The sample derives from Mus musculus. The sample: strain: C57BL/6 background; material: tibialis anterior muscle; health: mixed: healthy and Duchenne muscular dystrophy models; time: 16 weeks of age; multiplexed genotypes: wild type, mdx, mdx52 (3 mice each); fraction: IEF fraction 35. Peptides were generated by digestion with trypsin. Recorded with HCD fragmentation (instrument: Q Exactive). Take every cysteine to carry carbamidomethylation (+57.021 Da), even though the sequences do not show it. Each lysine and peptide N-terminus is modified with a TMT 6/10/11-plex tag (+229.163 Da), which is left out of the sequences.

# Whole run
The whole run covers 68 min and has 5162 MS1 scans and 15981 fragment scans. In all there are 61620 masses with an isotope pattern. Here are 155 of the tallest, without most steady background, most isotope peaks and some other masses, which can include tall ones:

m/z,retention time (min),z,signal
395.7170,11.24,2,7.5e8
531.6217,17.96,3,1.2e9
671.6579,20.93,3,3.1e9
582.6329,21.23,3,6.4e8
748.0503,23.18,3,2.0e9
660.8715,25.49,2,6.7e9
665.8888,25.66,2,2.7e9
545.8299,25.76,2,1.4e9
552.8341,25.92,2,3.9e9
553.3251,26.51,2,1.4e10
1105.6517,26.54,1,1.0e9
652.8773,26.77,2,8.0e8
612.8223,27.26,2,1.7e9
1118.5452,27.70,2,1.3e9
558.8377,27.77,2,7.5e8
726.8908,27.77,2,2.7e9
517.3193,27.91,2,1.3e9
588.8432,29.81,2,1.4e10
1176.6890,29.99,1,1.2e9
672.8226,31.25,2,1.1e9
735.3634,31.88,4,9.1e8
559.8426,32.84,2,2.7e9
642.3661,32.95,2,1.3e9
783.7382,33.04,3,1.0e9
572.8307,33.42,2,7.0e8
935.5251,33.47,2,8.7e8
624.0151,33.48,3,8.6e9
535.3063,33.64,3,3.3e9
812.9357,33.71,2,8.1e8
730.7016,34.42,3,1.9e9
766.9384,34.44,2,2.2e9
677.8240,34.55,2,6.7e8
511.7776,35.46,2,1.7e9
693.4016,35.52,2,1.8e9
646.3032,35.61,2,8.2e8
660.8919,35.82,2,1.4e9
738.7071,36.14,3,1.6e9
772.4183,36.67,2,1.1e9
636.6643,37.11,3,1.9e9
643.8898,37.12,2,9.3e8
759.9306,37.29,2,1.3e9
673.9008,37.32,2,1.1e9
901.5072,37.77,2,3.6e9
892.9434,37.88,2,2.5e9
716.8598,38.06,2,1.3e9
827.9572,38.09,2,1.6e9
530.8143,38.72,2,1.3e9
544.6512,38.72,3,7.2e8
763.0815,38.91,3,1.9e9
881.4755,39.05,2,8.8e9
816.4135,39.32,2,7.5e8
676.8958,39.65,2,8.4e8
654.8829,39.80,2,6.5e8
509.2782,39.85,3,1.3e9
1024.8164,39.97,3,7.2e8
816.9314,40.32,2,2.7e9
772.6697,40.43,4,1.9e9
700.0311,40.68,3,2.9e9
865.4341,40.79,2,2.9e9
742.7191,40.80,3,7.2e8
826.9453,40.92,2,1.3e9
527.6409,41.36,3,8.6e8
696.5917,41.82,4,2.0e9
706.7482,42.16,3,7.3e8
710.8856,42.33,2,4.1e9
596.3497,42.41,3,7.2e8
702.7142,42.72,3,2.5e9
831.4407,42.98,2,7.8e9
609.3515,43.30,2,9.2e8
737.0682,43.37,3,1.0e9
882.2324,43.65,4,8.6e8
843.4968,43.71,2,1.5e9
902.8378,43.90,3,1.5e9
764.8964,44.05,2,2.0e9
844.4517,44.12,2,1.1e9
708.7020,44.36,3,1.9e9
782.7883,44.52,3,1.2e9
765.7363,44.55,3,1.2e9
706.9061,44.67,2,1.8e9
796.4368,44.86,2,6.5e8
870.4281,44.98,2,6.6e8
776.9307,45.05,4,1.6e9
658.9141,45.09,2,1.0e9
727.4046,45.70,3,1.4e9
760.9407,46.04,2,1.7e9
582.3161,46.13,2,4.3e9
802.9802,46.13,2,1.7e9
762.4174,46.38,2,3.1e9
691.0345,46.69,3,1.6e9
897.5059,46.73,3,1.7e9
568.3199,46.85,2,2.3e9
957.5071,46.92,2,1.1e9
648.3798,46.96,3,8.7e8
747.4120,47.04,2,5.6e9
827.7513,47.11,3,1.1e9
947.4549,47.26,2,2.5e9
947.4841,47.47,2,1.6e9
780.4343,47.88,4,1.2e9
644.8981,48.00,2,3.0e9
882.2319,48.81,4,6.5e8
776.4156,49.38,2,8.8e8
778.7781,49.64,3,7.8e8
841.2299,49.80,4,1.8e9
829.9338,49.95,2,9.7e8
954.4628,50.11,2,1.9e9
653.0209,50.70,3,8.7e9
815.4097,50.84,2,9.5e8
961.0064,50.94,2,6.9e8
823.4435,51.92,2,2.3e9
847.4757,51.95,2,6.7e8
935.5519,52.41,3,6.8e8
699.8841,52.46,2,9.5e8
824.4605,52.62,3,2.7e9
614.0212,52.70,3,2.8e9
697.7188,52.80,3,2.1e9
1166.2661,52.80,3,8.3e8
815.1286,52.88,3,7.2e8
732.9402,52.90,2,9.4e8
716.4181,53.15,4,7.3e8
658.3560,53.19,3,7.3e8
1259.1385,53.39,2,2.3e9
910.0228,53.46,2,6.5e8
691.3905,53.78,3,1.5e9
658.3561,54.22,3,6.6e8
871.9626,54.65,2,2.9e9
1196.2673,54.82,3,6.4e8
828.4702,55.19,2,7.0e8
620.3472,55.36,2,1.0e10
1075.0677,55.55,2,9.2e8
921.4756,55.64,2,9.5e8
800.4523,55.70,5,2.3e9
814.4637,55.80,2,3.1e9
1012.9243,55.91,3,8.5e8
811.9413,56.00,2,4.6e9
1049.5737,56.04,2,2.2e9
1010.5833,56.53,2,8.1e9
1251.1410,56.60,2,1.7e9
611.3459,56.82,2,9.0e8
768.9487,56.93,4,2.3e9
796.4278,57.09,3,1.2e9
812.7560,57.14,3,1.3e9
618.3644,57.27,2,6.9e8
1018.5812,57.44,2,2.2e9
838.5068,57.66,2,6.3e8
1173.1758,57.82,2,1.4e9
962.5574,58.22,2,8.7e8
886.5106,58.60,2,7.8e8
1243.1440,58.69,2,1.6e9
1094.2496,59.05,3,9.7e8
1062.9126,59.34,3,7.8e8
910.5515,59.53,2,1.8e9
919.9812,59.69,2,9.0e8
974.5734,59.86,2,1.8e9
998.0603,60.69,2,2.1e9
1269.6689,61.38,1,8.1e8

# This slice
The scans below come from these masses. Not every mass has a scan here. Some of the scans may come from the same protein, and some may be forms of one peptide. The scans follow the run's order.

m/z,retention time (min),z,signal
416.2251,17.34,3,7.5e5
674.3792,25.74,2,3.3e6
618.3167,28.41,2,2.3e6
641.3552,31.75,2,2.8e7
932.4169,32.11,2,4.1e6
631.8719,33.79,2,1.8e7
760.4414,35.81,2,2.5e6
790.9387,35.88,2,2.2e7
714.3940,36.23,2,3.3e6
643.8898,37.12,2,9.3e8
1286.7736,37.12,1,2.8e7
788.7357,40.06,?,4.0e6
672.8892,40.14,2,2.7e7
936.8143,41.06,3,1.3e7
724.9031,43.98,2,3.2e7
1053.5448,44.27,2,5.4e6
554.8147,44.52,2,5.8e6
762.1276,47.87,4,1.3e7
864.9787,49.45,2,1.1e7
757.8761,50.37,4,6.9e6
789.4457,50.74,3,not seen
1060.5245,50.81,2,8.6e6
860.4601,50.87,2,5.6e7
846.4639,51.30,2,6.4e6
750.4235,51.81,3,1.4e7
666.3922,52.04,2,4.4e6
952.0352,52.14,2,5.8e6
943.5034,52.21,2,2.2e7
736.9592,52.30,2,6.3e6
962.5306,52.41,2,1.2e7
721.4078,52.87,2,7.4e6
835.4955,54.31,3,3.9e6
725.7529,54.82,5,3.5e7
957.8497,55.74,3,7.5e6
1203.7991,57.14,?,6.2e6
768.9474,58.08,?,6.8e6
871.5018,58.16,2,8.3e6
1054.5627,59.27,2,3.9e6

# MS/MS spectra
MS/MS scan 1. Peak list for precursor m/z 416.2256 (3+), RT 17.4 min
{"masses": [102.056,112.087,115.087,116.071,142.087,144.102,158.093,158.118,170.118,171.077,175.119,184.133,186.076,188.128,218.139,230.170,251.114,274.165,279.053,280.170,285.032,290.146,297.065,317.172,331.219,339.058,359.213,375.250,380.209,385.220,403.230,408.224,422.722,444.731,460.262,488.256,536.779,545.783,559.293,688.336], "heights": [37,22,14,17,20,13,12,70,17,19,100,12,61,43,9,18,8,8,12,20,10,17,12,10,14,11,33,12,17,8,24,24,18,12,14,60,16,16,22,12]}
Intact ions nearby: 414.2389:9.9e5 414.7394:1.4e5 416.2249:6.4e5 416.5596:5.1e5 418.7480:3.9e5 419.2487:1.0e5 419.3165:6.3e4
Best hit: EEAERLDR [firm, 99%]
From: Radixin (Rdx, P26043)
Labelled peaks: 175.12 (y1), 488.26 (b2), 102.06 (imm(E)), 359.21 (b1), 403.23 (y3), 112.09 (imm(R-17)), 559.29 (b3), 280.17 (y4(2+)), 422.72 (b5(2+)), 230.17 (intact tag), 380.21 (y6(2+)), 290.15 (y2), 536.78 (b7(2+)), 460.26 (a2), 331.22 (a1), 158.09 (y1-17), 444.73 (y7(2+)), 688.34 (b4), 385.22 (y3-18)

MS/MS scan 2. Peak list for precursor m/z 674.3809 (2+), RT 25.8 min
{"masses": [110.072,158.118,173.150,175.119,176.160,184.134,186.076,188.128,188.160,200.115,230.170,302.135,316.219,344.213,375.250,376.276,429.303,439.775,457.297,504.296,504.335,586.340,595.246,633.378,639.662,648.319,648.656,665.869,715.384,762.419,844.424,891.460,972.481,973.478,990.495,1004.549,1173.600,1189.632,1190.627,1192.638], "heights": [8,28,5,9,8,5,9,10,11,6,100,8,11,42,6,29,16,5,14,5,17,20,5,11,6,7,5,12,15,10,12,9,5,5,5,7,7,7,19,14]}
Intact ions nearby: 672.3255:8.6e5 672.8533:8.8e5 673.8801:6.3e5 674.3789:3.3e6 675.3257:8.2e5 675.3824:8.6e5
Best hit: NLEEEQK [firm, 99%]
From: Kalirin (Kalrn, A2CG49)
Labelled peaks: 230.17 (intact tag), 344.21 (b1), 376.28 (y1), 586.34 (b3), 504.34 (y2), 429.30 (a2), 715.38 (b4), 457.30 (b2), 844.42 (b5), 665.87 (p-17(2+)), 316.22 (a1), 633.38 (y3), 762.42 (y4), 891.46 (y5), 1004.55 (y6), 973.48 (b6 iso1), 972.48 (b6)

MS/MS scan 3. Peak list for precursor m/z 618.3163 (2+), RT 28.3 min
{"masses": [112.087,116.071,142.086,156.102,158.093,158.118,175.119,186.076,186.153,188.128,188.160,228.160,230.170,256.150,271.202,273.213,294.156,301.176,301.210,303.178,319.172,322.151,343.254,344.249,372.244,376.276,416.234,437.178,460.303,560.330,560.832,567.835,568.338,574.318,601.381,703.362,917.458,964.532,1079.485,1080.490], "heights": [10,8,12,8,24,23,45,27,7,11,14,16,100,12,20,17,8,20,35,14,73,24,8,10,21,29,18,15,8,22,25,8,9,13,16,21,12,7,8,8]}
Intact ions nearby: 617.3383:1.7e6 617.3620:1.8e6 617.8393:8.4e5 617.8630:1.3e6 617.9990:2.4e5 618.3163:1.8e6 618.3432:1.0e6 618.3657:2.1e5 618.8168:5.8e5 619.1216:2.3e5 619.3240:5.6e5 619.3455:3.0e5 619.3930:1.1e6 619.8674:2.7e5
Best hit: AAW(ox)EVDSGR [good, 90%]
From: Medium-chain specific acyl-CoA dehydrogenase, mitochondrial (Acadm, P45952)
Labelled peaks: 230.17 (intact tag), 319.17 (y3), 175.12 (y1), 301.21 (b1), 158.09 (y1-17), 703.36 (b4), 372.24 (b2), 273.21 (a1), 574.32 (b3), 917.46 (b6), 112.09 (imm(R-17)), 344.25 (a2)

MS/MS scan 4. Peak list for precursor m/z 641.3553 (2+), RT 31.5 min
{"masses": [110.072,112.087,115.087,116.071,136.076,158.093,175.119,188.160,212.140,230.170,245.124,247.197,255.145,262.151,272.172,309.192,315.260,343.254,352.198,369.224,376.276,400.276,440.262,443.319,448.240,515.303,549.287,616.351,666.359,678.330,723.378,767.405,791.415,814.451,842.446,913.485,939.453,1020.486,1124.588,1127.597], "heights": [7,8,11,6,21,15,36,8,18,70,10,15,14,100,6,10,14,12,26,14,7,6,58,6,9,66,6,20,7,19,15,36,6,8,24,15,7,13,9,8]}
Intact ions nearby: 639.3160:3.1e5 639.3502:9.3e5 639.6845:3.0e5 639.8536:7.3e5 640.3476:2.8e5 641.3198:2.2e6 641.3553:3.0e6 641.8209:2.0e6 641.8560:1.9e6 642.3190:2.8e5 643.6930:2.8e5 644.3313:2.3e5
Best hit: LGDTPEAPPR [firm, 99%]
From: EH domain-binding protein 1-like protein 1 (Ehbp1l1, Q99MS7)
Labelled peaks: 230.17 (intact tag), 515.30 (b3), 440.26 (y4), 767.41 (y7), 175.12 (y1), 352.20 (y3-17), 842.45 (b6), 616.35 (b4), 158.09 (y1-17), 913.49 (b7), 369.22 (y3), 315.26 (a1), 255.15 (y2-17), 343.25 (b1), 814.45 (a6), 112.09 (imm(R-17)), 666.36 (y6), 939.45 (y9), 400.28 (b2), 272.17 (y2)

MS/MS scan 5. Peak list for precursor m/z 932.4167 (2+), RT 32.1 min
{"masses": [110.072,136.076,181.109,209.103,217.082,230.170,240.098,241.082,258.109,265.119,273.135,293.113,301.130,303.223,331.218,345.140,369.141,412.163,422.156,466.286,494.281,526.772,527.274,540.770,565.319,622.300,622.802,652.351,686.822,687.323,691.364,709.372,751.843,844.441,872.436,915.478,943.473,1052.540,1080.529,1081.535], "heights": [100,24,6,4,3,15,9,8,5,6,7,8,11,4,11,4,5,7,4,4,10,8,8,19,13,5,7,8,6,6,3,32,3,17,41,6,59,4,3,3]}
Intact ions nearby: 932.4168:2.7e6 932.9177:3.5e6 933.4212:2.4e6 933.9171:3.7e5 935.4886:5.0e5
Best hit: TYASGYAHYEEQES [firm, 99%]
From: Zinc finger protein 330 (Znf330, Q922H9)
Labelled peaks: 110.07 (imm(H)), 943.47 (b7), 872.44 (b6), 709.37 (b5), 136.08 (imm(Y)), 540.77 (b8(2+)), 844.44 (a6), 230.17 (intact tag), 565.32 (b3), 301.13 (internal HY), 331.22 (b1), 494.28 (b2), 240.10 (internal EQ-18), 652.35 (b4), 293.11 (internal YE), 622.80 (b9(2+) iso1), 273.14 (internal HY-28), 181.11 (internal AH-28), 265.12 (internal YE-28), 687.32 (b10(2+) iso1), 915.48 (a7), 686.82 (b10(2+)), 258.11 (internal EQ), 622.30 (b9(2+)), 209.10 (internal AH), 422.16 (internal YEE), 303.22 (a1), 1052.54 (a8), 345.14 (y3-18), 466.29 (a2), 1081.54 (b8 iso1), 691.36 (b5-18), 217.08 (y2-18), 1080.53 (b8)

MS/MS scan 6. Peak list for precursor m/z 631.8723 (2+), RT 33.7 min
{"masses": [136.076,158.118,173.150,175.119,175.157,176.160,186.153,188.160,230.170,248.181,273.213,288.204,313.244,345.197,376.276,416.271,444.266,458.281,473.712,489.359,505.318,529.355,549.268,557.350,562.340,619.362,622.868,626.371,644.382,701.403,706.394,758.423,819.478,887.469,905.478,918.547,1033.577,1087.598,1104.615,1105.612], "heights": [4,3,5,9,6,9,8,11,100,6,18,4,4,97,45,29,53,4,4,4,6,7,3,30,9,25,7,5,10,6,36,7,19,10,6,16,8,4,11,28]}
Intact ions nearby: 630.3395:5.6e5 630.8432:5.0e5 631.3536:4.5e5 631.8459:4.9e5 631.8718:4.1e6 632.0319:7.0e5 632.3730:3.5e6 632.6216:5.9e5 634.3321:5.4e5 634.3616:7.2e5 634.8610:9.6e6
Best hit: DVLSGGEK [firm, 99%]
From: ATP-binding cassette sub-family D member 2 (Abcd2, Q61285) (or a close relative)
Labelled peaks: 230.17 (intact tag), 345.20 (b1), 444.27 (b2), 376.28 (y1), 706.39 (y5), 557.35 (b3), 416.27 (a2), 619.36 (y4), 819.48 (y6), 918.55 (y7), 644.38 (b4), 887.47 (b7), 562.34 (y3), 529.36 (a3), 758.42 (b6), 622.87 (p-18(2+)), 505.32 (y2), 701.40 (b5), 626.37 (b4-18)

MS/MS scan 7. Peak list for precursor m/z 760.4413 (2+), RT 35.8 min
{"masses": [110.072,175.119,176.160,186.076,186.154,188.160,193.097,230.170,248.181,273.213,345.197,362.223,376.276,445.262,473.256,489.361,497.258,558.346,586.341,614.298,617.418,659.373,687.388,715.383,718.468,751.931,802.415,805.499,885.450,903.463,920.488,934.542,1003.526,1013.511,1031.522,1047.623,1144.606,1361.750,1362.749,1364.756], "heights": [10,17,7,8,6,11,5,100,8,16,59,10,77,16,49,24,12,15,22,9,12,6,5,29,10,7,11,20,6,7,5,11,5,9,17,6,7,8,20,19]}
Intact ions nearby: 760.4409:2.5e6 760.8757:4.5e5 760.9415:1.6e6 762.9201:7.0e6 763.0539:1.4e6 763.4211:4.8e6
Best hit: DQLESTQIK [firm, 99%]
From: Huntingtin-interacting protein 1 (Hip1, Q8VD75)
Labelled peaks: 230.17 (intact tag), 376.28 (y1), 345.20 (b1), 473.26 (b2), 715.38 (b4), 489.36 (y2), 586.34 (b3), 805.50 (y5), 1031.52 (b7), 445.26 (a2), 558.35 (a3), 617.42 (y3), 934.54 (y6), 802.42 (b5), 718.47 (y4), 1013.51 (b7-18), 1144.61 (b8), 903.46 (b6), 751.93 (p-17(2+)), 1047.62 (y7), 885.45 (b6-18), 687.39 (a4), 1003.53 (a7)

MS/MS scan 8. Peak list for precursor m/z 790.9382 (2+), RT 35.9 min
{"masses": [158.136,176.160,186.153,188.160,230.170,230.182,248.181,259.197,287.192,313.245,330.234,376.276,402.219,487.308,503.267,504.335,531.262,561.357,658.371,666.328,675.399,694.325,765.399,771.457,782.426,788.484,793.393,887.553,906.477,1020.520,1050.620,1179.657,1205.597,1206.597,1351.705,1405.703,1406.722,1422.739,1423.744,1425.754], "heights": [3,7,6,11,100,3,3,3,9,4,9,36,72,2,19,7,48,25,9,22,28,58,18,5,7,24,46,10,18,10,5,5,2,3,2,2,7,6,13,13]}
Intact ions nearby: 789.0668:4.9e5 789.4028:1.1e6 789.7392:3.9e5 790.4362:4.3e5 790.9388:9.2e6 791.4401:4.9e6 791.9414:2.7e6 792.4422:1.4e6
Best hit: GDEYVINGQK [firm, 99%]
From: Medium-chain specific acyl-CoA dehydrogenase, mitochondrial (Acadm, P45952)
Labelled peaks: 230.17 (intact tag), 402.22 (b2), 694.33 (b4), 531.26 (b3), 793.39 (b5), 376.28 (y1), 675.40 (y4), 561.36 (y3), 788.48 (y5), 666.33 (a4), 503.27 (a3), 765.40 (a5), 906.48 (b6), 887.55 (y6), 1020.52 (b7), 658.37 (y4-17), 287.19 (b1), 504.34 (y2), 782.43 (p-17(2+)), 1050.62 (y7), 1179.66 (y8), 771.46 (y5-17), 259.20 (a1), 1206.60 (b9 iso1), 1205.60 (b9), 487.31 (y2-17)

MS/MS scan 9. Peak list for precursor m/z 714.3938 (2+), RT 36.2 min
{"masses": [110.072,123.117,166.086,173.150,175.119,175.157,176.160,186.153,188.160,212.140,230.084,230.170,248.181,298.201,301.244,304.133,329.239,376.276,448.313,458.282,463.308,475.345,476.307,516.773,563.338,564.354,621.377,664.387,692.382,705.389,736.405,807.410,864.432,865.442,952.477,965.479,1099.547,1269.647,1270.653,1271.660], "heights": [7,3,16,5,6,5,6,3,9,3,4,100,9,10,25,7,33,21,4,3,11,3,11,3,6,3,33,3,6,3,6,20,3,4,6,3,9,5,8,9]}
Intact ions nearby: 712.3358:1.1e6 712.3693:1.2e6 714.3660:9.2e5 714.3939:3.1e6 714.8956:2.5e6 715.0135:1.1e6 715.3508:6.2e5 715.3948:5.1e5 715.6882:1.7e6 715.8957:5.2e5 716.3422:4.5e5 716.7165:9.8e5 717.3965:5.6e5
Best hit: VFSEDGTSK [firm, 99%]
From: Growth factor receptor-bound protein 10 (Grb10, Q60760)
Labelled peaks: 230.17 (intact tag), 329.24 (b1), 621.38 (y4), 301.24 (a1), 376.28 (y1), 807.41 (b5), 476.31 (b2), 463.31 (y2), 1099.55 (y8), 952.48 (y7), 563.34 (b3), 692.38 (b4), 736.41 (y5), 448.31 (a2), 865.44 (y6), 965.48 (b7), 864.43 (b6), 564.35 (y3), 664.39 (a4), 705.39 (p-18(2+))

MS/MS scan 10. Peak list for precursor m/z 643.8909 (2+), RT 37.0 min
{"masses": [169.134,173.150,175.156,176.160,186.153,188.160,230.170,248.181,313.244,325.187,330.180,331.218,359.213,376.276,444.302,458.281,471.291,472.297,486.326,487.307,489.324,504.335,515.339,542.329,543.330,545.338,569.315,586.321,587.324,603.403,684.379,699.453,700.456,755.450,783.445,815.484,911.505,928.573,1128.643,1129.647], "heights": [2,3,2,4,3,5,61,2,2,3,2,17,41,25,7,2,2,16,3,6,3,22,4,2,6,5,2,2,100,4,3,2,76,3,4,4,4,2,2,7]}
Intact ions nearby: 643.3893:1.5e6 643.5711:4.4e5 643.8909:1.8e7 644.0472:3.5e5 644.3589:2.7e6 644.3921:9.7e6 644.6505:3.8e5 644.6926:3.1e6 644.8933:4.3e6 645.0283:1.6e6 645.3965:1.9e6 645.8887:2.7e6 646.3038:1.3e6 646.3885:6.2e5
Best hit: ELDPVQK [firm, 99%]
From: ATP synthase peripheral stalk subunit F6, mitochondrial (Atp5pf, P97450)
Labelled peaks: 587.32 (b3), 700.46 (y4), 230.17 (intact tag), 359.21 (b1), 376.28 (y1), 504.34 (y2), 331.22 (a1), 472.30 (b2), 444.30 (a2), 487.31 (y2-17), 783.45 (b5), 603.40 (y3), 815.48 (y5), 911.51 (b6), 684.38 (b4), 325.19 (internal PVQ), 486.33 (y2-18), 755.45 (a5), 928.57 (y6), 569.32 (b3-18)

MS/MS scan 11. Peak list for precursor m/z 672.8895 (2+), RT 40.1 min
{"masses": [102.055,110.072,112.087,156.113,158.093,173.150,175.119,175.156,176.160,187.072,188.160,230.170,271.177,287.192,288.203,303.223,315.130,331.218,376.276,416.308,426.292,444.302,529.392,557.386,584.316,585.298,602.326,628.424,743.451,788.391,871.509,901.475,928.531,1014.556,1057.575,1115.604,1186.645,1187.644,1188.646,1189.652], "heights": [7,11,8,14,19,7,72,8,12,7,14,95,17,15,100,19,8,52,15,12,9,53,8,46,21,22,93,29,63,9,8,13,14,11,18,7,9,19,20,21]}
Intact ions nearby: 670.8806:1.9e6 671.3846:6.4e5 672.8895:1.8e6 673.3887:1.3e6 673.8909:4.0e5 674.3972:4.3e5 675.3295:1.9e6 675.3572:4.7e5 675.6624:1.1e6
Best hit: TLLADQGEIR [firm, 99%]
From: Metastasis-associated protein MTA2 (Mta2, Q9R190)
Labelled peaks: 288.20 (y2), 230.17 (intact tag), 602.33 (y5), 175.12 (y1), 743.45 (b5), 444.30 (b2), 331.22 (b1), 557.39 (b3), 628.42 (b4), 585.30 (y5-17), 584.32 (y5-18), 303.22 (a1), 158.09 (y1-17), 1057.58 (b8), 271.18 (y2-17), 928.53 (b7), 901.48 (y8), 416.31 (a2), 1014.56 (y9), 788.39 (y7), 426.29 (b2-18), 315.13 (internal ADQ), 112.09 (imm(R-17)), 871.51 (b6), 529.39 (a3), 187.07 (internal AD), 102.06 (imm(E))

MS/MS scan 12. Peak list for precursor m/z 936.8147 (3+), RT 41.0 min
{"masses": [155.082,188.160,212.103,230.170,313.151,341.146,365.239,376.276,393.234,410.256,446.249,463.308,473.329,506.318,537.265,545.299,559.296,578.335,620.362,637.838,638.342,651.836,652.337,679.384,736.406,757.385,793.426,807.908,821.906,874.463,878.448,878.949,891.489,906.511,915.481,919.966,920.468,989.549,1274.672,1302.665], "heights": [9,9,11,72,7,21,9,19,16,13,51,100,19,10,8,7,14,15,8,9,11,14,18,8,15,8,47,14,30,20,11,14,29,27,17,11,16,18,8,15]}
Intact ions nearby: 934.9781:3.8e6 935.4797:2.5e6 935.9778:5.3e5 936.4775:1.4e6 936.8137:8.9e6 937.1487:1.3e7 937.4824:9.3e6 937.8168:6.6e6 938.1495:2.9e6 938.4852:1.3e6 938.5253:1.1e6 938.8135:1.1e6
Best hit: YLNRDPEGQPGGELM(ox)LGGTDSK [firm, 99%]
From: Cathepsin D (Ctsd, P18242)
Labelled peaks: 463.31 (y2), 230.17 (intact tag), 446.25 (b5(2+)), 793.43 (y6), 821.91 (b13(2+)), 891.49 (b5), 906.51 (y7), 341.15 (internal PGGE), 874.46 (b5-17), 376.28 (y1), 989.55 (y8-64), 652.34 (b9(2+) iso1), 915.48 (p-64(3+)), 393.23 (b1), 578.34 (y3), 1302.67 (b9), 736.41 (y5), 651.84 (b9(2+)), 878.95 (b14(2+) iso1), 559.30 (b7(2+)), 878.45 (b14(2+)), 212.10 (internal PGG), 506.32 (b2), 365.24 (a1), 155.08 (internal PG), 679.38 (y4), 1274.67 (a9), 620.36 (b3), 757.39 (b12(2+))

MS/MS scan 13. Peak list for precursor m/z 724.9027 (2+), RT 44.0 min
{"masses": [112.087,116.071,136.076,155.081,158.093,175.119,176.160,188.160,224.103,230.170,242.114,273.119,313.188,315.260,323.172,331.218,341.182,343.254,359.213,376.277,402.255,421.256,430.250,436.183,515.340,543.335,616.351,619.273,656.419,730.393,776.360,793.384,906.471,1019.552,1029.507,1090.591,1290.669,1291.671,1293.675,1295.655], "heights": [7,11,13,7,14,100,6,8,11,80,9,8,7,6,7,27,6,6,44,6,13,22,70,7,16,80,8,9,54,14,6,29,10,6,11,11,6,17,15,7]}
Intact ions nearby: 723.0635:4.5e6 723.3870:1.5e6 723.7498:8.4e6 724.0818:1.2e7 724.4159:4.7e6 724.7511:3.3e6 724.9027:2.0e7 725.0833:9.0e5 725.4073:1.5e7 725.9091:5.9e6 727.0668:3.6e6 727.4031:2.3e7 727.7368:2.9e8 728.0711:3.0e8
Best hit: EAIIPGSVYDR [firm, 99%]
From: Regulator of nonsense transcripts 1 (Upf1, Q9EPU0)
Labelled peaks: 175.12 (y1), 230.17 (intact tag), 543.34 (b3), 430.25 (b2), 656.42 (b4), 359.21 (b1), 793.38 (y7), 331.22 (a1), 515.34 (a3), 158.09 (y1-17), 402.26 (a2), 136.08 (imm(Y)), 224.10 (internal PGS-18), 1090.59 (y10), 906.47 (y8), 619.27 (internal PGSVYD), 242.11 (internal PGS), 273.12 (y2-17), 112.09 (imm(R-17)), 436.18 (y3-17), 155.08 (internal PG), 1019.55 (y9), 776.36 (y7-17), 341.18 (internal PGSV)

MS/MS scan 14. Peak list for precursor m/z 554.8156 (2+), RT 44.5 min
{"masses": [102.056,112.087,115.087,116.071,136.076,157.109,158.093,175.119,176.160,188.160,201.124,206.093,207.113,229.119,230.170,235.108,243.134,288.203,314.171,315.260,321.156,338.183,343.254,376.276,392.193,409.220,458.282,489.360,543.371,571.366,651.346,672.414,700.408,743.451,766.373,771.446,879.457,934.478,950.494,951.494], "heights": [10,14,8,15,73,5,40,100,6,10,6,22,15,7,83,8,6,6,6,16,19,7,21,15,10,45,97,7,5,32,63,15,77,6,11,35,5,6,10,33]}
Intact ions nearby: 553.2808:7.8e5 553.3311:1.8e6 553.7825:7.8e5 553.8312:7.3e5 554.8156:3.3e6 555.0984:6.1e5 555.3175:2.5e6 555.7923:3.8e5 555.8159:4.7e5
Best hit: LDLEAYR [firm, 99%]
From: Telomeric repeat-binding factor 2-interacting protein 1 (Terf2ip, Q91VL8)
Labelled peaks: 175.12 (y1), 458.28 (b2), 230.17 (intact tag), 700.41 (b4), 136.08 (imm(Y)), 651.35 (y5), 409.22 (y3), 158.09 (y1-17), 771.45 (b5), 571.37 (b3), 343.25 (b1), 321.16 (y2-17), 315.26 (a1), 207.11 (internal AY-28), 672.41 (a4), 112.09 (imm(R-17)), 766.37 (y6), 392.19 (y3-17), 102.06 (imm(E)), 235.11 (internal AY), 338.18 (y2), 229.12 (internal DL), 201.12 (internal DL-28), 243.13 (internal LE), 314.17 (internal LEA), 743.45 (a5), 543.37 (a3), 157.11 (y1-18)

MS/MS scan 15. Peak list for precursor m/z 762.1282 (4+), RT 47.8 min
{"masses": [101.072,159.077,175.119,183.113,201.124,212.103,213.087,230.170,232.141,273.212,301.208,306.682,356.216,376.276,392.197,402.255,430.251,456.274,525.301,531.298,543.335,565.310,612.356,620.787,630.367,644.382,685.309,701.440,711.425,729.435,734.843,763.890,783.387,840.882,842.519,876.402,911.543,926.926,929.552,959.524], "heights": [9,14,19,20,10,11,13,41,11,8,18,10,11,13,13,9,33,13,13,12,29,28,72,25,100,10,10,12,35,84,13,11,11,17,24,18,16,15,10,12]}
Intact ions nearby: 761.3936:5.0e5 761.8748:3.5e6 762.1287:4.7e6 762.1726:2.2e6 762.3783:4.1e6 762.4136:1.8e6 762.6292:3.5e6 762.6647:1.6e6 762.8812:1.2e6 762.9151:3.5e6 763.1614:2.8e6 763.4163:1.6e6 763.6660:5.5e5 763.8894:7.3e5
Best hit: AELSVLSAQTAM(ox)EVEGVGEDEEHRGR at M+1 [firm, 99%]
From: Striated muscle-specific serine/threonine-protein kinase (Speg, Q62407)
Labelled peaks: 630.37 (b4), 729.44 (b5), 612.36 (b4-18), 230.17 (intact tag), 711.43 (b5-18), 430.25 (b2), 543.34 (b3), 620.79 (y11(2+)), 842.52 (b6), 183.11 (internal LS-18), 175.12 (y1), 301.21 (b1), 911.54 (b7-18), 159.08 (internal SA), 392.20 (y6(2+)), 734.84 (y13(2+)), 525.30 (y4), 701.44 (a5), 783.39 (y6), 232.14 (y2), 685.31 (y12(2+)), 201.12 (internal LS), 929.55 (b7), 101.07 (imm(Q)), 402.26 (a2), 273.21 (a1)

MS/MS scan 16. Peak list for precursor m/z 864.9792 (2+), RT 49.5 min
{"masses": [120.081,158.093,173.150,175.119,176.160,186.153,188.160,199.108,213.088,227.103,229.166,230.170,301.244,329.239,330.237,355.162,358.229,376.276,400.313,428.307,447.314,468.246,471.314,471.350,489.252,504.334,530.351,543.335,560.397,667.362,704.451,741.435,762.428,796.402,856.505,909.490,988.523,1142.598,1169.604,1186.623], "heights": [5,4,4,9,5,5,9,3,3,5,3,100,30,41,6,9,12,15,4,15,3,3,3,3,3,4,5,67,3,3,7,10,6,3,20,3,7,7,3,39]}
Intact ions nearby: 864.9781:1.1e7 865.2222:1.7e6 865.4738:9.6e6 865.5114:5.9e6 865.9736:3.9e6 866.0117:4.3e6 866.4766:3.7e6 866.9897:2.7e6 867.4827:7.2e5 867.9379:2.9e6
Best hit: VVDPTPEQLQAFR [firm, 99%]
From: RAF proto-oncogene serine/threonine-protein kinase (Raf1, Q99N57)
Labelled peaks: 230.17 (intact tag), 543.34 (b3), 329.24 (b1), 1186.62 (y10), 301.24 (a1), 428.31 (b2), 741.44 (b5), 175.12 (y1), 355.16 (internal PEQ), 988.52 (y8), 762.43 (y6), 227.10 (internal PE), 120.08 (imm(F)), 400.31 (a2), 158.09 (y1-17), 213.09 (internal DP), 199.11 (internal PT), 1169.60 (y10-17), 468.25 (internal PEQL)

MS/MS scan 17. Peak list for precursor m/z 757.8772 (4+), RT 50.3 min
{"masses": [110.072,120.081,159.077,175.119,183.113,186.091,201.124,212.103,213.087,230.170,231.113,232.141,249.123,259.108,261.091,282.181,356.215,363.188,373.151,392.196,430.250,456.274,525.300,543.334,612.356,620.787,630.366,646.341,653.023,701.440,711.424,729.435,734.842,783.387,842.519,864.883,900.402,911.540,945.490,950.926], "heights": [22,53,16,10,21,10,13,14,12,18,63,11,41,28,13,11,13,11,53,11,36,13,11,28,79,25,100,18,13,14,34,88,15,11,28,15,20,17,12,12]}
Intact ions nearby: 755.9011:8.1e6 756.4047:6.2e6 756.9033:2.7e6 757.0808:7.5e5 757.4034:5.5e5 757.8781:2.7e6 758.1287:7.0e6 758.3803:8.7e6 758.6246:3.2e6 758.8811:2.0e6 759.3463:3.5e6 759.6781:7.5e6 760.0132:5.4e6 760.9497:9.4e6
Best hit: AELSVLSAQTAMEVEGVGEDEEHRGR [firm, 99%]
From: Striated muscle-specific serine/threonine-protein kinase (Speg, Q62407)
Labelled peaks: 630.37 (b4), 729.44 (b5), 612.36 (b4-18), 430.25 (b2), 711.42 (b5-18), 842.52 (b6), 543.33 (b3), 620.79 (y11(2+)), 110.07 (imm(H)), 183.11 (internal LS-18), 900.40 (y16(2+)), 230.17 (intact tag), 911.54 (b7-18), 159.08 (internal SA), 864.88 (y15(2+)), 734.84 (y13(2+)), 701.44 (a5), 201.12 (internal LS), 261.09 (internal ME), 950.93 (y17(2+)), 392.20 (y6(2+)), 525.30 (y4), 783.39 (y6), 232.14 (y2), 175.12 (y1)

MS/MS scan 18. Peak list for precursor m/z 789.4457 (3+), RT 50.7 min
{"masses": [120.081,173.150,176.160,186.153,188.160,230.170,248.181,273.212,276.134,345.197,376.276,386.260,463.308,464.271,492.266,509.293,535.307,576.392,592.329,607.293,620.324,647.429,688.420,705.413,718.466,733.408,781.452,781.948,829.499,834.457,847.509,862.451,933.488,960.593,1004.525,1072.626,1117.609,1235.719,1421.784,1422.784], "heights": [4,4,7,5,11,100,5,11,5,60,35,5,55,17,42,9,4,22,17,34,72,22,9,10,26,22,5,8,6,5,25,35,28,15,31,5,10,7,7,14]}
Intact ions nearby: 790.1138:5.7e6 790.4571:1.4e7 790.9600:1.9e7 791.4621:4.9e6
Best hit: FDDPKFE(me)VIDKPQS [speculative, 30%] or FDDPKFEVID(me)KPQS [speculative, 5%] or anything else [fair, 65%]
The doubt is over which residue is modified.
From: ATP synthase peripheral stalk subunit F6, mitochondrial (Atp5pf, P97450), if the peptide is right
Labelled peaks, assuming the first: 230.17 (intact tag), 492.27 (b2), 607.29 (b3), 464.27 (a2), 688.42 (y4), 120.08 (imm(F))

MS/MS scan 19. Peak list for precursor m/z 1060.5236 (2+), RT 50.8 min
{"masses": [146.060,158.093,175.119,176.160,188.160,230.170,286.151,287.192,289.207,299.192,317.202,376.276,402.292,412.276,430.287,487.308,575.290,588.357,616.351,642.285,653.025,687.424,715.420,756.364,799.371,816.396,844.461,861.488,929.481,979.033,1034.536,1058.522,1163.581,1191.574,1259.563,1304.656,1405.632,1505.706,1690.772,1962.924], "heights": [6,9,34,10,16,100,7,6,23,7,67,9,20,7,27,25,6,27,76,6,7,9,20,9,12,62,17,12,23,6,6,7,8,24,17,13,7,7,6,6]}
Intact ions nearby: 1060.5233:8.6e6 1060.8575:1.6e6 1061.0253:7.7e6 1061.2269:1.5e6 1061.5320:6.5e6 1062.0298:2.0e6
Best hit: SLGEVEW(diox)ELPGSGSQQR [good, 90%]
From: Nestin (Nes, Q6P5H2)
Labelled peaks: 230.17 (intact tag), 616.35 (b4), 317.20 (b1), 816.40 (y8), 175.12 (y1), 430.29 (b2), 588.36 (a4), 487.31 (b3), 1191.57 (b8), 289.21 (a1), 929.48 (y9), 715.42 (b5), 402.29 (a2), 1259.56 (y11-17), 844.46 (b6), 1304.66 (b9), 799.37 (y8-17), 158.09 (y1-17), 687.42 (a5), 1163.58 (a8), 286.15 (y2-17), 1405.63 (y12), 412.28 (b2-18), 1058.52 (y10), 1690.77 (y15), 575.29 (y5)

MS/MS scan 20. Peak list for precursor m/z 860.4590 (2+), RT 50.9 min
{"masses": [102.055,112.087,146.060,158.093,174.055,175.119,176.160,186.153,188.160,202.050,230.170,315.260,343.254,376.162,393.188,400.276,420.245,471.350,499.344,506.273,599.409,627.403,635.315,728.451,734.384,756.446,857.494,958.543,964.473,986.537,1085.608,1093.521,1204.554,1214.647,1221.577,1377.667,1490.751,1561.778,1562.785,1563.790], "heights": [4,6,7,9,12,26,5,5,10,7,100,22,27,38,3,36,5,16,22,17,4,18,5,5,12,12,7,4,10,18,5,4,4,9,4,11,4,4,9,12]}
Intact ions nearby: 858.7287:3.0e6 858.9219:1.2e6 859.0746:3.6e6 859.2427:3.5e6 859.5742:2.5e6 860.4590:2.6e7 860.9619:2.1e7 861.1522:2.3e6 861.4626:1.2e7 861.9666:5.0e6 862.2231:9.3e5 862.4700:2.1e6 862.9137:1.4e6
Best hit: LGVQETEVEIW(diox)R [good, 90%]
From: EH domain-binding protein 1-like protein 1 (Ehbp1l1, Q99MS7)
Labelled peaks: 230.17 (intact tag), 376.16 (y2-17), 400.28 (b2), 343.25 (b1), 175.12 (y1), 499.34 (b3), 315.26 (a1), 986.54 (b7), 627.40 (b4), 506.27 (y3), 471.35 (a3), 756.45 (b5), 734.38 (y5), 1377.67 (y11), 964.47 (y7), 158.09 (y1-17), 1214.65 (b9), 857.49 (b6), 112.09 (imm(R-17)), 728.45 (a5), 1085.61 (b8), 635.32 (y4), 1221.58 (y9), 599.41 (a4), 102.06 (imm(E)), 958.54 (a7), 1204.55 (y9-17), 1093.52 (y8), 393.19 (y2)

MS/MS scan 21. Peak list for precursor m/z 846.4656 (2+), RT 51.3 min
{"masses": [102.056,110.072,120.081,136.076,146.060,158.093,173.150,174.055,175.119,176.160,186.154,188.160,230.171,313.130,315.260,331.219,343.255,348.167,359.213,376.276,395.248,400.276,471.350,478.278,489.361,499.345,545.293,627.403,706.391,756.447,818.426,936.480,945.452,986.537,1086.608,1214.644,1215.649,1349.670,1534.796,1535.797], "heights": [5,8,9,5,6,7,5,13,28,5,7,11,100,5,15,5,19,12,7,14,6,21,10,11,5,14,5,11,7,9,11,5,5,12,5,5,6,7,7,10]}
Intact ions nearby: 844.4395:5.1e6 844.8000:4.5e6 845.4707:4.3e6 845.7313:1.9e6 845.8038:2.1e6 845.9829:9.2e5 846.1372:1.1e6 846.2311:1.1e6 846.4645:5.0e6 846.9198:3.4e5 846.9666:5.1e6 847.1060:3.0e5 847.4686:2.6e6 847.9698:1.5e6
Against scan 20, the neutral mass is about 27.99 Da lighter. The peaks in common include that scan's b1, b2, b3, b4, b5, b7, b9 and y1. Shifted by that mass: scan 20's y3 to 478.28, y5 to 706.39, y7 to 936.48, y11 to 1349.67.
Best hit: LGVQETEVEIW(kyn)R [good, 90%]
From: EH domain-binding protein 1-like protein 1 (Ehbp1l1, Q99MS7)
Labelled peaks: 230.17 (intact tag), 175.12 (y1), 400.28 (b2), 343.26 (b1), 315.26 (a1), 499.35 (b3), 348.17 (y2-17), 986.54 (b7), 478.28 (y3), 627.40 (b4), 471.35 (a3), 756.45 (b5), 706.39 (y5), 1349.67 (y11), 158.09 (y1-17), 1215.65 (b9 iso1), 936.48 (y7), 102.06 (imm(E)), 1214.64 (b9)

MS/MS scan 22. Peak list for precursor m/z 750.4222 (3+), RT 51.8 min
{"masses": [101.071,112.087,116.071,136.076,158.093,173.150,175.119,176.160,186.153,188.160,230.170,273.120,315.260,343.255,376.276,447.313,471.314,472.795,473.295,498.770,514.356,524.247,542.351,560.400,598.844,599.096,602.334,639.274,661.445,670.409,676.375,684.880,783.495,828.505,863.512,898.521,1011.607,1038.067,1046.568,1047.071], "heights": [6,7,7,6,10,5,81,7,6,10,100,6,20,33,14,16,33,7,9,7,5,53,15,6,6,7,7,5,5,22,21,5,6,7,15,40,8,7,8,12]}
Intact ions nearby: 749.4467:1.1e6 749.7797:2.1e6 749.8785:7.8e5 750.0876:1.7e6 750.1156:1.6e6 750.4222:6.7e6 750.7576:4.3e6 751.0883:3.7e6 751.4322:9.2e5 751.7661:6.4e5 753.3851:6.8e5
Best hit: LQAQLDLIEKDYADR [firm, 99%]
From: Fructosamine-3-kinase (Fn3k, Q9ER35)
Labelled peaks: 230.17 (intact tag), 175.12 (y1), 524.25 (y4), 898.52 (b6), 471.31 (b2), 343.26 (b1), 670.41 (b4), 676.38 (y9(2+)), 315.26 (a1), 542.35 (b3), 863.51 (b11(2+)), 158.09 (y1-17), 473.30 (internal KD), 1011.61 (b7), 1038.07 (b14(2+)), 498.77 (y6(2+)), 112.09 (imm(R-17)), 602.33 (internal EKD), 136.08 (imm(Y)), 101.07 (imm(Q)), 273.12 (y2-17), 783.50 (b5), 514.36 (a3), 639.27 (y5)

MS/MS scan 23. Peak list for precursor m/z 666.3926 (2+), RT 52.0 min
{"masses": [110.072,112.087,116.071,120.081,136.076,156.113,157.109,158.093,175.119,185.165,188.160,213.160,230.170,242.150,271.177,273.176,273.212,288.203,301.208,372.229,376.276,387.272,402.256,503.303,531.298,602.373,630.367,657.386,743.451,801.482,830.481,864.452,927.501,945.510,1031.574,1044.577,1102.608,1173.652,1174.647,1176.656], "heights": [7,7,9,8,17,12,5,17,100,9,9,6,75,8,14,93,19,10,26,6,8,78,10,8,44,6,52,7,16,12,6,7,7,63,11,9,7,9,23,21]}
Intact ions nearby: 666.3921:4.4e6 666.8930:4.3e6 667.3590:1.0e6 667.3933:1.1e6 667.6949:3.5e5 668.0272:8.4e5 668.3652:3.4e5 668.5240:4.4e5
Best hit: ATEVLSDVLR [firm, 99%]
From: Transport and Golgi organization protein 6 homolog (Tango6, Q8C3S2)
Labelled peaks: 175.12 (y1), 387.27 (y3), 230.17 (intact tag), 945.51 (b7), 630.37 (b4), 531.30 (b3), 301.21 (b1), 273.21 (a1), 158.09 (y1-17), 743.45 (b5), 271.18 (y2-17), 801.48 (y7), 1031.57 (y9), 288.20 (y2), 402.26 (b2), 185.17 (internal VL-28), 1044.58 (b8), 503.30 (a3), 112.09 (imm(R-17)), 657.39 (p-18(2+)), 927.50 (b7-18), 213.16 (internal VL), 602.37 (a4), 830.48 (b6), 157.11 (y1-18)

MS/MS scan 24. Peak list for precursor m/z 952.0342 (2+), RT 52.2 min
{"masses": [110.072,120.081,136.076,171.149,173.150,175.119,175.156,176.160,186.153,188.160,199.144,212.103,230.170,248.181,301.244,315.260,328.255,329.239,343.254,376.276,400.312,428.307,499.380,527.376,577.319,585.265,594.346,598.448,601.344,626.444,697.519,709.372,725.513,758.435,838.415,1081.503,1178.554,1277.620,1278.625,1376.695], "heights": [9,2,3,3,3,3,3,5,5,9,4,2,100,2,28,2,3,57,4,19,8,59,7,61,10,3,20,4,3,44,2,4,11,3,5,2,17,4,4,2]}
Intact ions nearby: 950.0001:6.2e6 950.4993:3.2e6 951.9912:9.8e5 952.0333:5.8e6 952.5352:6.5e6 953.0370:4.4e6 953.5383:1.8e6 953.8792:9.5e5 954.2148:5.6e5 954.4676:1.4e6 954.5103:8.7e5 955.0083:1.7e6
Best hit: VVVVVPNEEDW(diox)K [good, 90%]
From: Heterogeneous nuclear ribonucleoprotein U-like protein 2 (Hnrnpul2, Q00PI9)
Labelled peaks: 230.17 (intact tag), 527.38 (b3), 428.31 (b2), 329.24 (b1), 626.44 (b4), 301.24 (a1), 594.35 (y2), 376.28 (y1), 1178.55 (y7), 725.51 (b5), 577.32 (y2-17), 400.31 (a2), 499.38 (a3), 838.42 (y4), 709.37 (y3), 598.45 (a4), 199.14 (internal VV), 1278.63 (y8 iso1), 1277.62 (y8), 171.15 (internal VV-28), 697.52 (a5), 1081.50 (y6), 1376.70 (y9), 212.10 (internal PN)

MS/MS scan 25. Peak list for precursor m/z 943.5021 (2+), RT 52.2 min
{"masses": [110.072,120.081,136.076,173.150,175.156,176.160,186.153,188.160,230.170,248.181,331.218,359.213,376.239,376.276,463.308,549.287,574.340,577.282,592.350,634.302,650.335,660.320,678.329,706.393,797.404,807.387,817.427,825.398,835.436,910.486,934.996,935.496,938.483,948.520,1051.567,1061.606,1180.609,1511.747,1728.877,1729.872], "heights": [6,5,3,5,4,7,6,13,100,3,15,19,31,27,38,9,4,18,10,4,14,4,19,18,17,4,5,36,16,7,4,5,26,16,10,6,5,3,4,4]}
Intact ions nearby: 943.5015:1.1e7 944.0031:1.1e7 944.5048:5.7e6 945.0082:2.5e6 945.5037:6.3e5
Best hit: EW(diox)TFIIENESK [good, 90%]
From: EH domain-binding protein 1-like protein 1 (Ehbp1l1, Q99MS7)
Labelled peaks: 230.17 (intact tag), 463.31 (y2), 825.40 (b4), 376.28 (y1), 938.48 (b5), 359.21 (b1), 678.33 (b3), 577.28 (b2), 706.39 (y4), 797.40 (a4), 948.52 (y6), 835.44 (y5), 331.22 (a1), 650.34 (a3), 1051.57 (b6), 592.35 (y3), 549.29 (a2), 910.49 (a5), 1061.61 (y7), 935.50 (p-17(2+) iso1), 817.43 (y5-18), 120.08 (imm(F)), 1180.61 (b7), 574.34 (y3-18), 935.00 (p-17(2+)), 807.39 (b4-18), 660.32 (b3-18)

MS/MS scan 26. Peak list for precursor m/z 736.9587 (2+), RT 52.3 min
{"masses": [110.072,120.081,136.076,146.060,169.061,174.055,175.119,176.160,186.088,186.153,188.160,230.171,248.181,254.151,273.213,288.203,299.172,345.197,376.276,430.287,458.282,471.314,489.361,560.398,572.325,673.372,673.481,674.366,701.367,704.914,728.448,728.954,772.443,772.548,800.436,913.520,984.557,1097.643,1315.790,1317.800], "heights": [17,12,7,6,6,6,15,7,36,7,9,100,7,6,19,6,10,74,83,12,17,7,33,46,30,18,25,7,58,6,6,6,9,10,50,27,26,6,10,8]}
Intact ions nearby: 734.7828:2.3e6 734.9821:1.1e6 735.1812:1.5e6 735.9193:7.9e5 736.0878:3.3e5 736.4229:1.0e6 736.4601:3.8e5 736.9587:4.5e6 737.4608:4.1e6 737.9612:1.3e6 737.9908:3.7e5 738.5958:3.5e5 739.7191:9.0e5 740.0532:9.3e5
Best hit: DLNEVIAIK [firm, 99%]
From: Golgb1 protein (Golgb1, B2RWW2)
Labelled peaks: 230.17 (intact tag), 376.28 (y1), 345.20 (b1), 701.37 (b4), 800.44 (b5), 560.40 (y3), 489.36 (y2), 572.33 (b3), 913.52 (b6), 984.56 (b7), 673.48 (y4), 673.37 (a4), 458.28 (b2), 430.29 (a2), 772.55 (y5), 772.44 (a5), 728.95 (p-17(2+) iso1), 1097.64 (b8), 728.45 (p-17(2+))

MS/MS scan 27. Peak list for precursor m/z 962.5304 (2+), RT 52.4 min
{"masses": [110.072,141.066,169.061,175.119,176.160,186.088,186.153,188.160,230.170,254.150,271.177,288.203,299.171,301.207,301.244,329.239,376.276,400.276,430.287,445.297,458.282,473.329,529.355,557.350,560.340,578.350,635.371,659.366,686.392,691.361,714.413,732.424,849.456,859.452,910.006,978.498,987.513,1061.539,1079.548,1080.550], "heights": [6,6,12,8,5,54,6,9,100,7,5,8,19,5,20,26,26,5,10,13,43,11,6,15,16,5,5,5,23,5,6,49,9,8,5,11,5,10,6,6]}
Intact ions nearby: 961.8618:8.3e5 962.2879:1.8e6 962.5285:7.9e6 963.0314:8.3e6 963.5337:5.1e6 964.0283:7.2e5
Best hit: VEVEYETLPGW(ox)K [good, 90%]
From: Adenylosuccinate synthetase isozyme 1 (Adss1, P28650)
Labelled peaks: 230.17 (intact tag), 732.42 (y4), 458.28 (b2), 329.24 (b1), 376.28 (y1), 686.39 (b4), 301.24 (a1), 560.34 (y2-18), 557.35 (b3), 978.50 (b6), 430.29 (a2), 1061.54 (b7-18), 849.46 (b5), 1080.55 (b7 iso1), 1079.55 (b7), 714.41 (y4-18), 529.36 (a3), 635.37 (y3), 578.35 (y2)

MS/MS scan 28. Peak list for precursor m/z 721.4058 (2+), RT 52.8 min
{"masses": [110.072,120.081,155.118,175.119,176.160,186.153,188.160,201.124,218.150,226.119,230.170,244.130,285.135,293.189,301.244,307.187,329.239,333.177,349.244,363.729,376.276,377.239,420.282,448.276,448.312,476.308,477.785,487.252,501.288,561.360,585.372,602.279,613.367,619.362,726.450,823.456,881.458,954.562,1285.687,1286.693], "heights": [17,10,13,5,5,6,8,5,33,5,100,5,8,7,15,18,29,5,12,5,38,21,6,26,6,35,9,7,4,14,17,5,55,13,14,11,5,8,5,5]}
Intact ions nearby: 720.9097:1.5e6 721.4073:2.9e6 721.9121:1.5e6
Best hit: FALFDQDK [good, 90%]
From: Copine-2 (Cpne2, P59108)
Labelled peaks: 230.17 (intact tag), 376.28 (y1), 448.28 (b2), 377.24 (b1), 561.36 (b3), 619.36 (y3), 349.24 (a1), 823.46 (b5), 120.08 (imm(F)), 420.28 (a2), 881.46 (y5)

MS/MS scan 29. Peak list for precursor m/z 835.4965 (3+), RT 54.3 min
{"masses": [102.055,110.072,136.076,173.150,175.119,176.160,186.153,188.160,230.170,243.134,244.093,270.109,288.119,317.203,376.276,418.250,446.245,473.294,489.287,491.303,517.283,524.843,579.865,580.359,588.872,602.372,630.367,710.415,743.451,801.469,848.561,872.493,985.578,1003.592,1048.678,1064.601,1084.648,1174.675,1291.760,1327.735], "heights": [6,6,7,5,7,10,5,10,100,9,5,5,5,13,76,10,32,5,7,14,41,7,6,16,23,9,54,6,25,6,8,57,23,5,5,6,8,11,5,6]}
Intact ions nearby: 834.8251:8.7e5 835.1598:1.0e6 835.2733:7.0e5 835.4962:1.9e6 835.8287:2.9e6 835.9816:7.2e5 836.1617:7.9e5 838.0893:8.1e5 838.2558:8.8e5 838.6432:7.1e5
Best hit: SEALLELVQDQSLKDK at M+1 [firm, 99%]
From: Nesprin-1 (Syne1, Q6ZWR6)
Labelled peaks: 230.17 (intact tag), 376.28 (y1), 872.49 (b6), 630.37 (b4), 517.28 (b3), 446.25 (b2), 743.45 (b5), 588.87 (y6(2+)), 985.58 (b7), 580.36 (y6-17(2+)), 491.30 (y2), 317.20 (b1), 418.25 (a2), 243.13 (internal LE), 602.37 (a4), 1084.65 (b8), 848.56 (y3), 489.29 (a3), 524.84 (y5(2+)), 579.87 (y6-18(2+)), 710.42 (y8(2+)), 1327.74 (b10), 1064.60 (b15(2+)), 102.06 (imm(E)), 1291.76 (y7), 473.29 (y2-18), 244.09 (internal QD), 1048.68 (y5)

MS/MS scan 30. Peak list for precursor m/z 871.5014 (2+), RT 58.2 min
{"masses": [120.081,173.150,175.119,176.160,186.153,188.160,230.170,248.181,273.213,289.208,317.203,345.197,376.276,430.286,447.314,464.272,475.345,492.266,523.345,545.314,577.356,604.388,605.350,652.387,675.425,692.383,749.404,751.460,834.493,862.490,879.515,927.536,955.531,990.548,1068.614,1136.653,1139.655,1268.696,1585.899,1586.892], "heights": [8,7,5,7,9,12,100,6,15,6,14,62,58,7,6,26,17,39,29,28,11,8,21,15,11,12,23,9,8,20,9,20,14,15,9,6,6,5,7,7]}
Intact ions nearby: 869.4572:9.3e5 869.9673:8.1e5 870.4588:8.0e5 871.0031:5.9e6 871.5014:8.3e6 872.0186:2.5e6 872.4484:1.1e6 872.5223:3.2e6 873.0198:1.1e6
Best hit: DFLSGIQVEFK at M+1 [firm, 99%]
From: Intermembrane lipid transfer protein VPS13C (Vps13c, Q8BX70)
Labelled peaks: 230.17 (intact tag), 345.20 (b1), 376.28 (y1), 492.27 (b2), 523.35 (y2), 464.27 (a2), 749.40 (b5), 605.35 (b3), 862.49 (b6), 652.39 (y3), 990.55 (b7), 317.20 (a1), 692.38 (b4), 577.36 (a3), 751.46 (y4), 879.52 (y5), 834.49 (a6), 120.08 (imm(F)), 1136.65 (y8)

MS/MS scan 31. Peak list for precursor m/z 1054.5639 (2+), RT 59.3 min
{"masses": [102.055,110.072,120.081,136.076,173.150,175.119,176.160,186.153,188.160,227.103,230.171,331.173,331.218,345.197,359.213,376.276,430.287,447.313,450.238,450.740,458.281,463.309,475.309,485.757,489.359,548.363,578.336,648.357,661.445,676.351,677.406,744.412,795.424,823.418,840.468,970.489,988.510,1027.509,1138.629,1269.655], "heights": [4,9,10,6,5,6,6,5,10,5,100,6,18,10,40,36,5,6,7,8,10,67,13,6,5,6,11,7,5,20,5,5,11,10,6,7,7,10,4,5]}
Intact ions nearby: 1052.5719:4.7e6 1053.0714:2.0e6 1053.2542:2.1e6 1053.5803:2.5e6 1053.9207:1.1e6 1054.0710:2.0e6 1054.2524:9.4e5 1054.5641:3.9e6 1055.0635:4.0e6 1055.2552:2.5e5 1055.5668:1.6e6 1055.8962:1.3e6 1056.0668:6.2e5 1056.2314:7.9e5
Best hit: EVW(diox)FFGLQYVDSK [good, 90%]
From: Radixin (Rdx, P26043)
Labelled peaks: 230.17 (intact tag), 463.31 (y2), 359.21 (b1), 376.28 (y1), 676.35 (b3), 331.22 (a1), 578.34 (y3), 795.42 (a4), 458.28 (b2), 823.42 (b4), 1027.51 (b6), 120.08 (imm(F)), 970.49 (b5), 648.36 (a3), 840.47 (y5), 136.08 (imm(Y)), 677.41 (y4), 430.29 (a2), 1138.63 (y8), 102.06 (imm(E))

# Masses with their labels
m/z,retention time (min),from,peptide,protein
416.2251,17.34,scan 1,EEAERLDR,Rdx
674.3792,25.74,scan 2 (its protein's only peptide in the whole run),NLEEEQK,Kalrn (rests on one peptide)
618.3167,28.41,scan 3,AAW(ox)EVDSGR,Acadm
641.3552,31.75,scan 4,LGDTPEAPPR,Ehbp1l1
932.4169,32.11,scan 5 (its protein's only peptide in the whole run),TYASGYAHYEEQES,Znf330 (rests on one peptide)
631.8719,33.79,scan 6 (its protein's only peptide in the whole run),DVLSGGEK,Abcd2 (or a close relative) (rests on one peptide)
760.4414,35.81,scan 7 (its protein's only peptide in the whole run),DQLESTQIK,Hip1 (rests on one peptide)
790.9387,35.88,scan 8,GDEYVINGQK,Acadm
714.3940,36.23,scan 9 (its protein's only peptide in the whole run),VFSEDGTSK,Grb10 (rests on one peptide)
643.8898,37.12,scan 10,ELDPVQK,Atp5pf
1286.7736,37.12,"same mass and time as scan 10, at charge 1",ELDPVQK,Atp5pf
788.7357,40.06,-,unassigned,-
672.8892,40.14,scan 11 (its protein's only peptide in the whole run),TLLADQGEIR,Mta2 (rests on one peptide)
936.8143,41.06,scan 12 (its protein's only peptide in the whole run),YLNRDPEGQPGGELM(ox)LGGTDSK,Ctsd (rests on one peptide)
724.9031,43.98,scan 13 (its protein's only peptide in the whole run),EAIIPGSVYDR,Upf1 (rests on one peptide)
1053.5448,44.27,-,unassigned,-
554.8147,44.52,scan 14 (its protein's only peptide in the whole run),LDLEAYR,Terf2ip (rests on one peptide)
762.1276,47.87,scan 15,AELSVLSAQTAM(ox)EVEGVGEDEEHRGR at M+1,Speg
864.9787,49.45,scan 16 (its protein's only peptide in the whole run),VVDPTPEQLQAFR,Raf1 (rests on one peptide)
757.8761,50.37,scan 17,AELSVLSAQTAMEVEGVGEDEEHRGR,Speg
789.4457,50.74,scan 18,FDDPKFE(me)VIDKPQS (only a guess),"Atp5pf, if the peptide is right"
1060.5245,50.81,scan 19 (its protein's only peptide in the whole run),SLGEVEW(diox)ELPGSGSQQR,Nes (rests on one peptide)
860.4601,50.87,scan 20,LGVQETEVEIW(diox)R,Ehbp1l1
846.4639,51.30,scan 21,LGVQETEVEIW(kyn)R,Ehbp1l1
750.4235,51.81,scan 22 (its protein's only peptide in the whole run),LQAQLDLIEKDYADR,Fn3k (rests on one peptide)
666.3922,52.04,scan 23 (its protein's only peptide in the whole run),ATEVLSDVLR,Tango6 (rests on one peptide)
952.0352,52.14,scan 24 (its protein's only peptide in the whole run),VVVVVPNEEDW(diox)K,Hnrnpul2 (rests on one peptide)
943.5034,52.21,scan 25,EW(diox)TFIIENESK,Ehbp1l1
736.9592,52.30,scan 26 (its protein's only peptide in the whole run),DLNEVIAIK,Golgb1 (rests on one peptide)
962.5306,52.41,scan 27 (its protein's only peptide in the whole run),VEVEYETLPGW(ox)K,Adss1 (rests on one peptide)
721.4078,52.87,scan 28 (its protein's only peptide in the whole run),FALFDQDK,Cpne2 (rests on one peptide)
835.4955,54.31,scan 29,SEALLELVQDQSLKDK at M+1,Syne1
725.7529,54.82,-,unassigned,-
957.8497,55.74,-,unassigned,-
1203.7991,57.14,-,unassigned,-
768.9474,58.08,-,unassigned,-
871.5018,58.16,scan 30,DFLSGIQVEFK at M+1,Vps13c
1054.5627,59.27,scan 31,EVW(diox)FFGLQYVDSK,Rdx

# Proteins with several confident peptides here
- Scans 1 and 31: 2 peptides of Radixin (Rdx, P26043). These scans cover residues 41-53 and 384-391 of its 583 residues.
- Scans 3 and 8: 2 peptides of Medium-chain specific acyl-CoA dehydrogenase, mitochondrial (Acadm, P45952). These scans cover residues 180-189 and 340-348 of its 421 residues.
- Scans 4, 20, 21 and 25: 3 peptides of EH domain-binding protein 1-like protein 1 (Ehbp1l1, Q99MS7). These scans cover residues 97-107, 445-454 and 730-741 of its 1716 residues.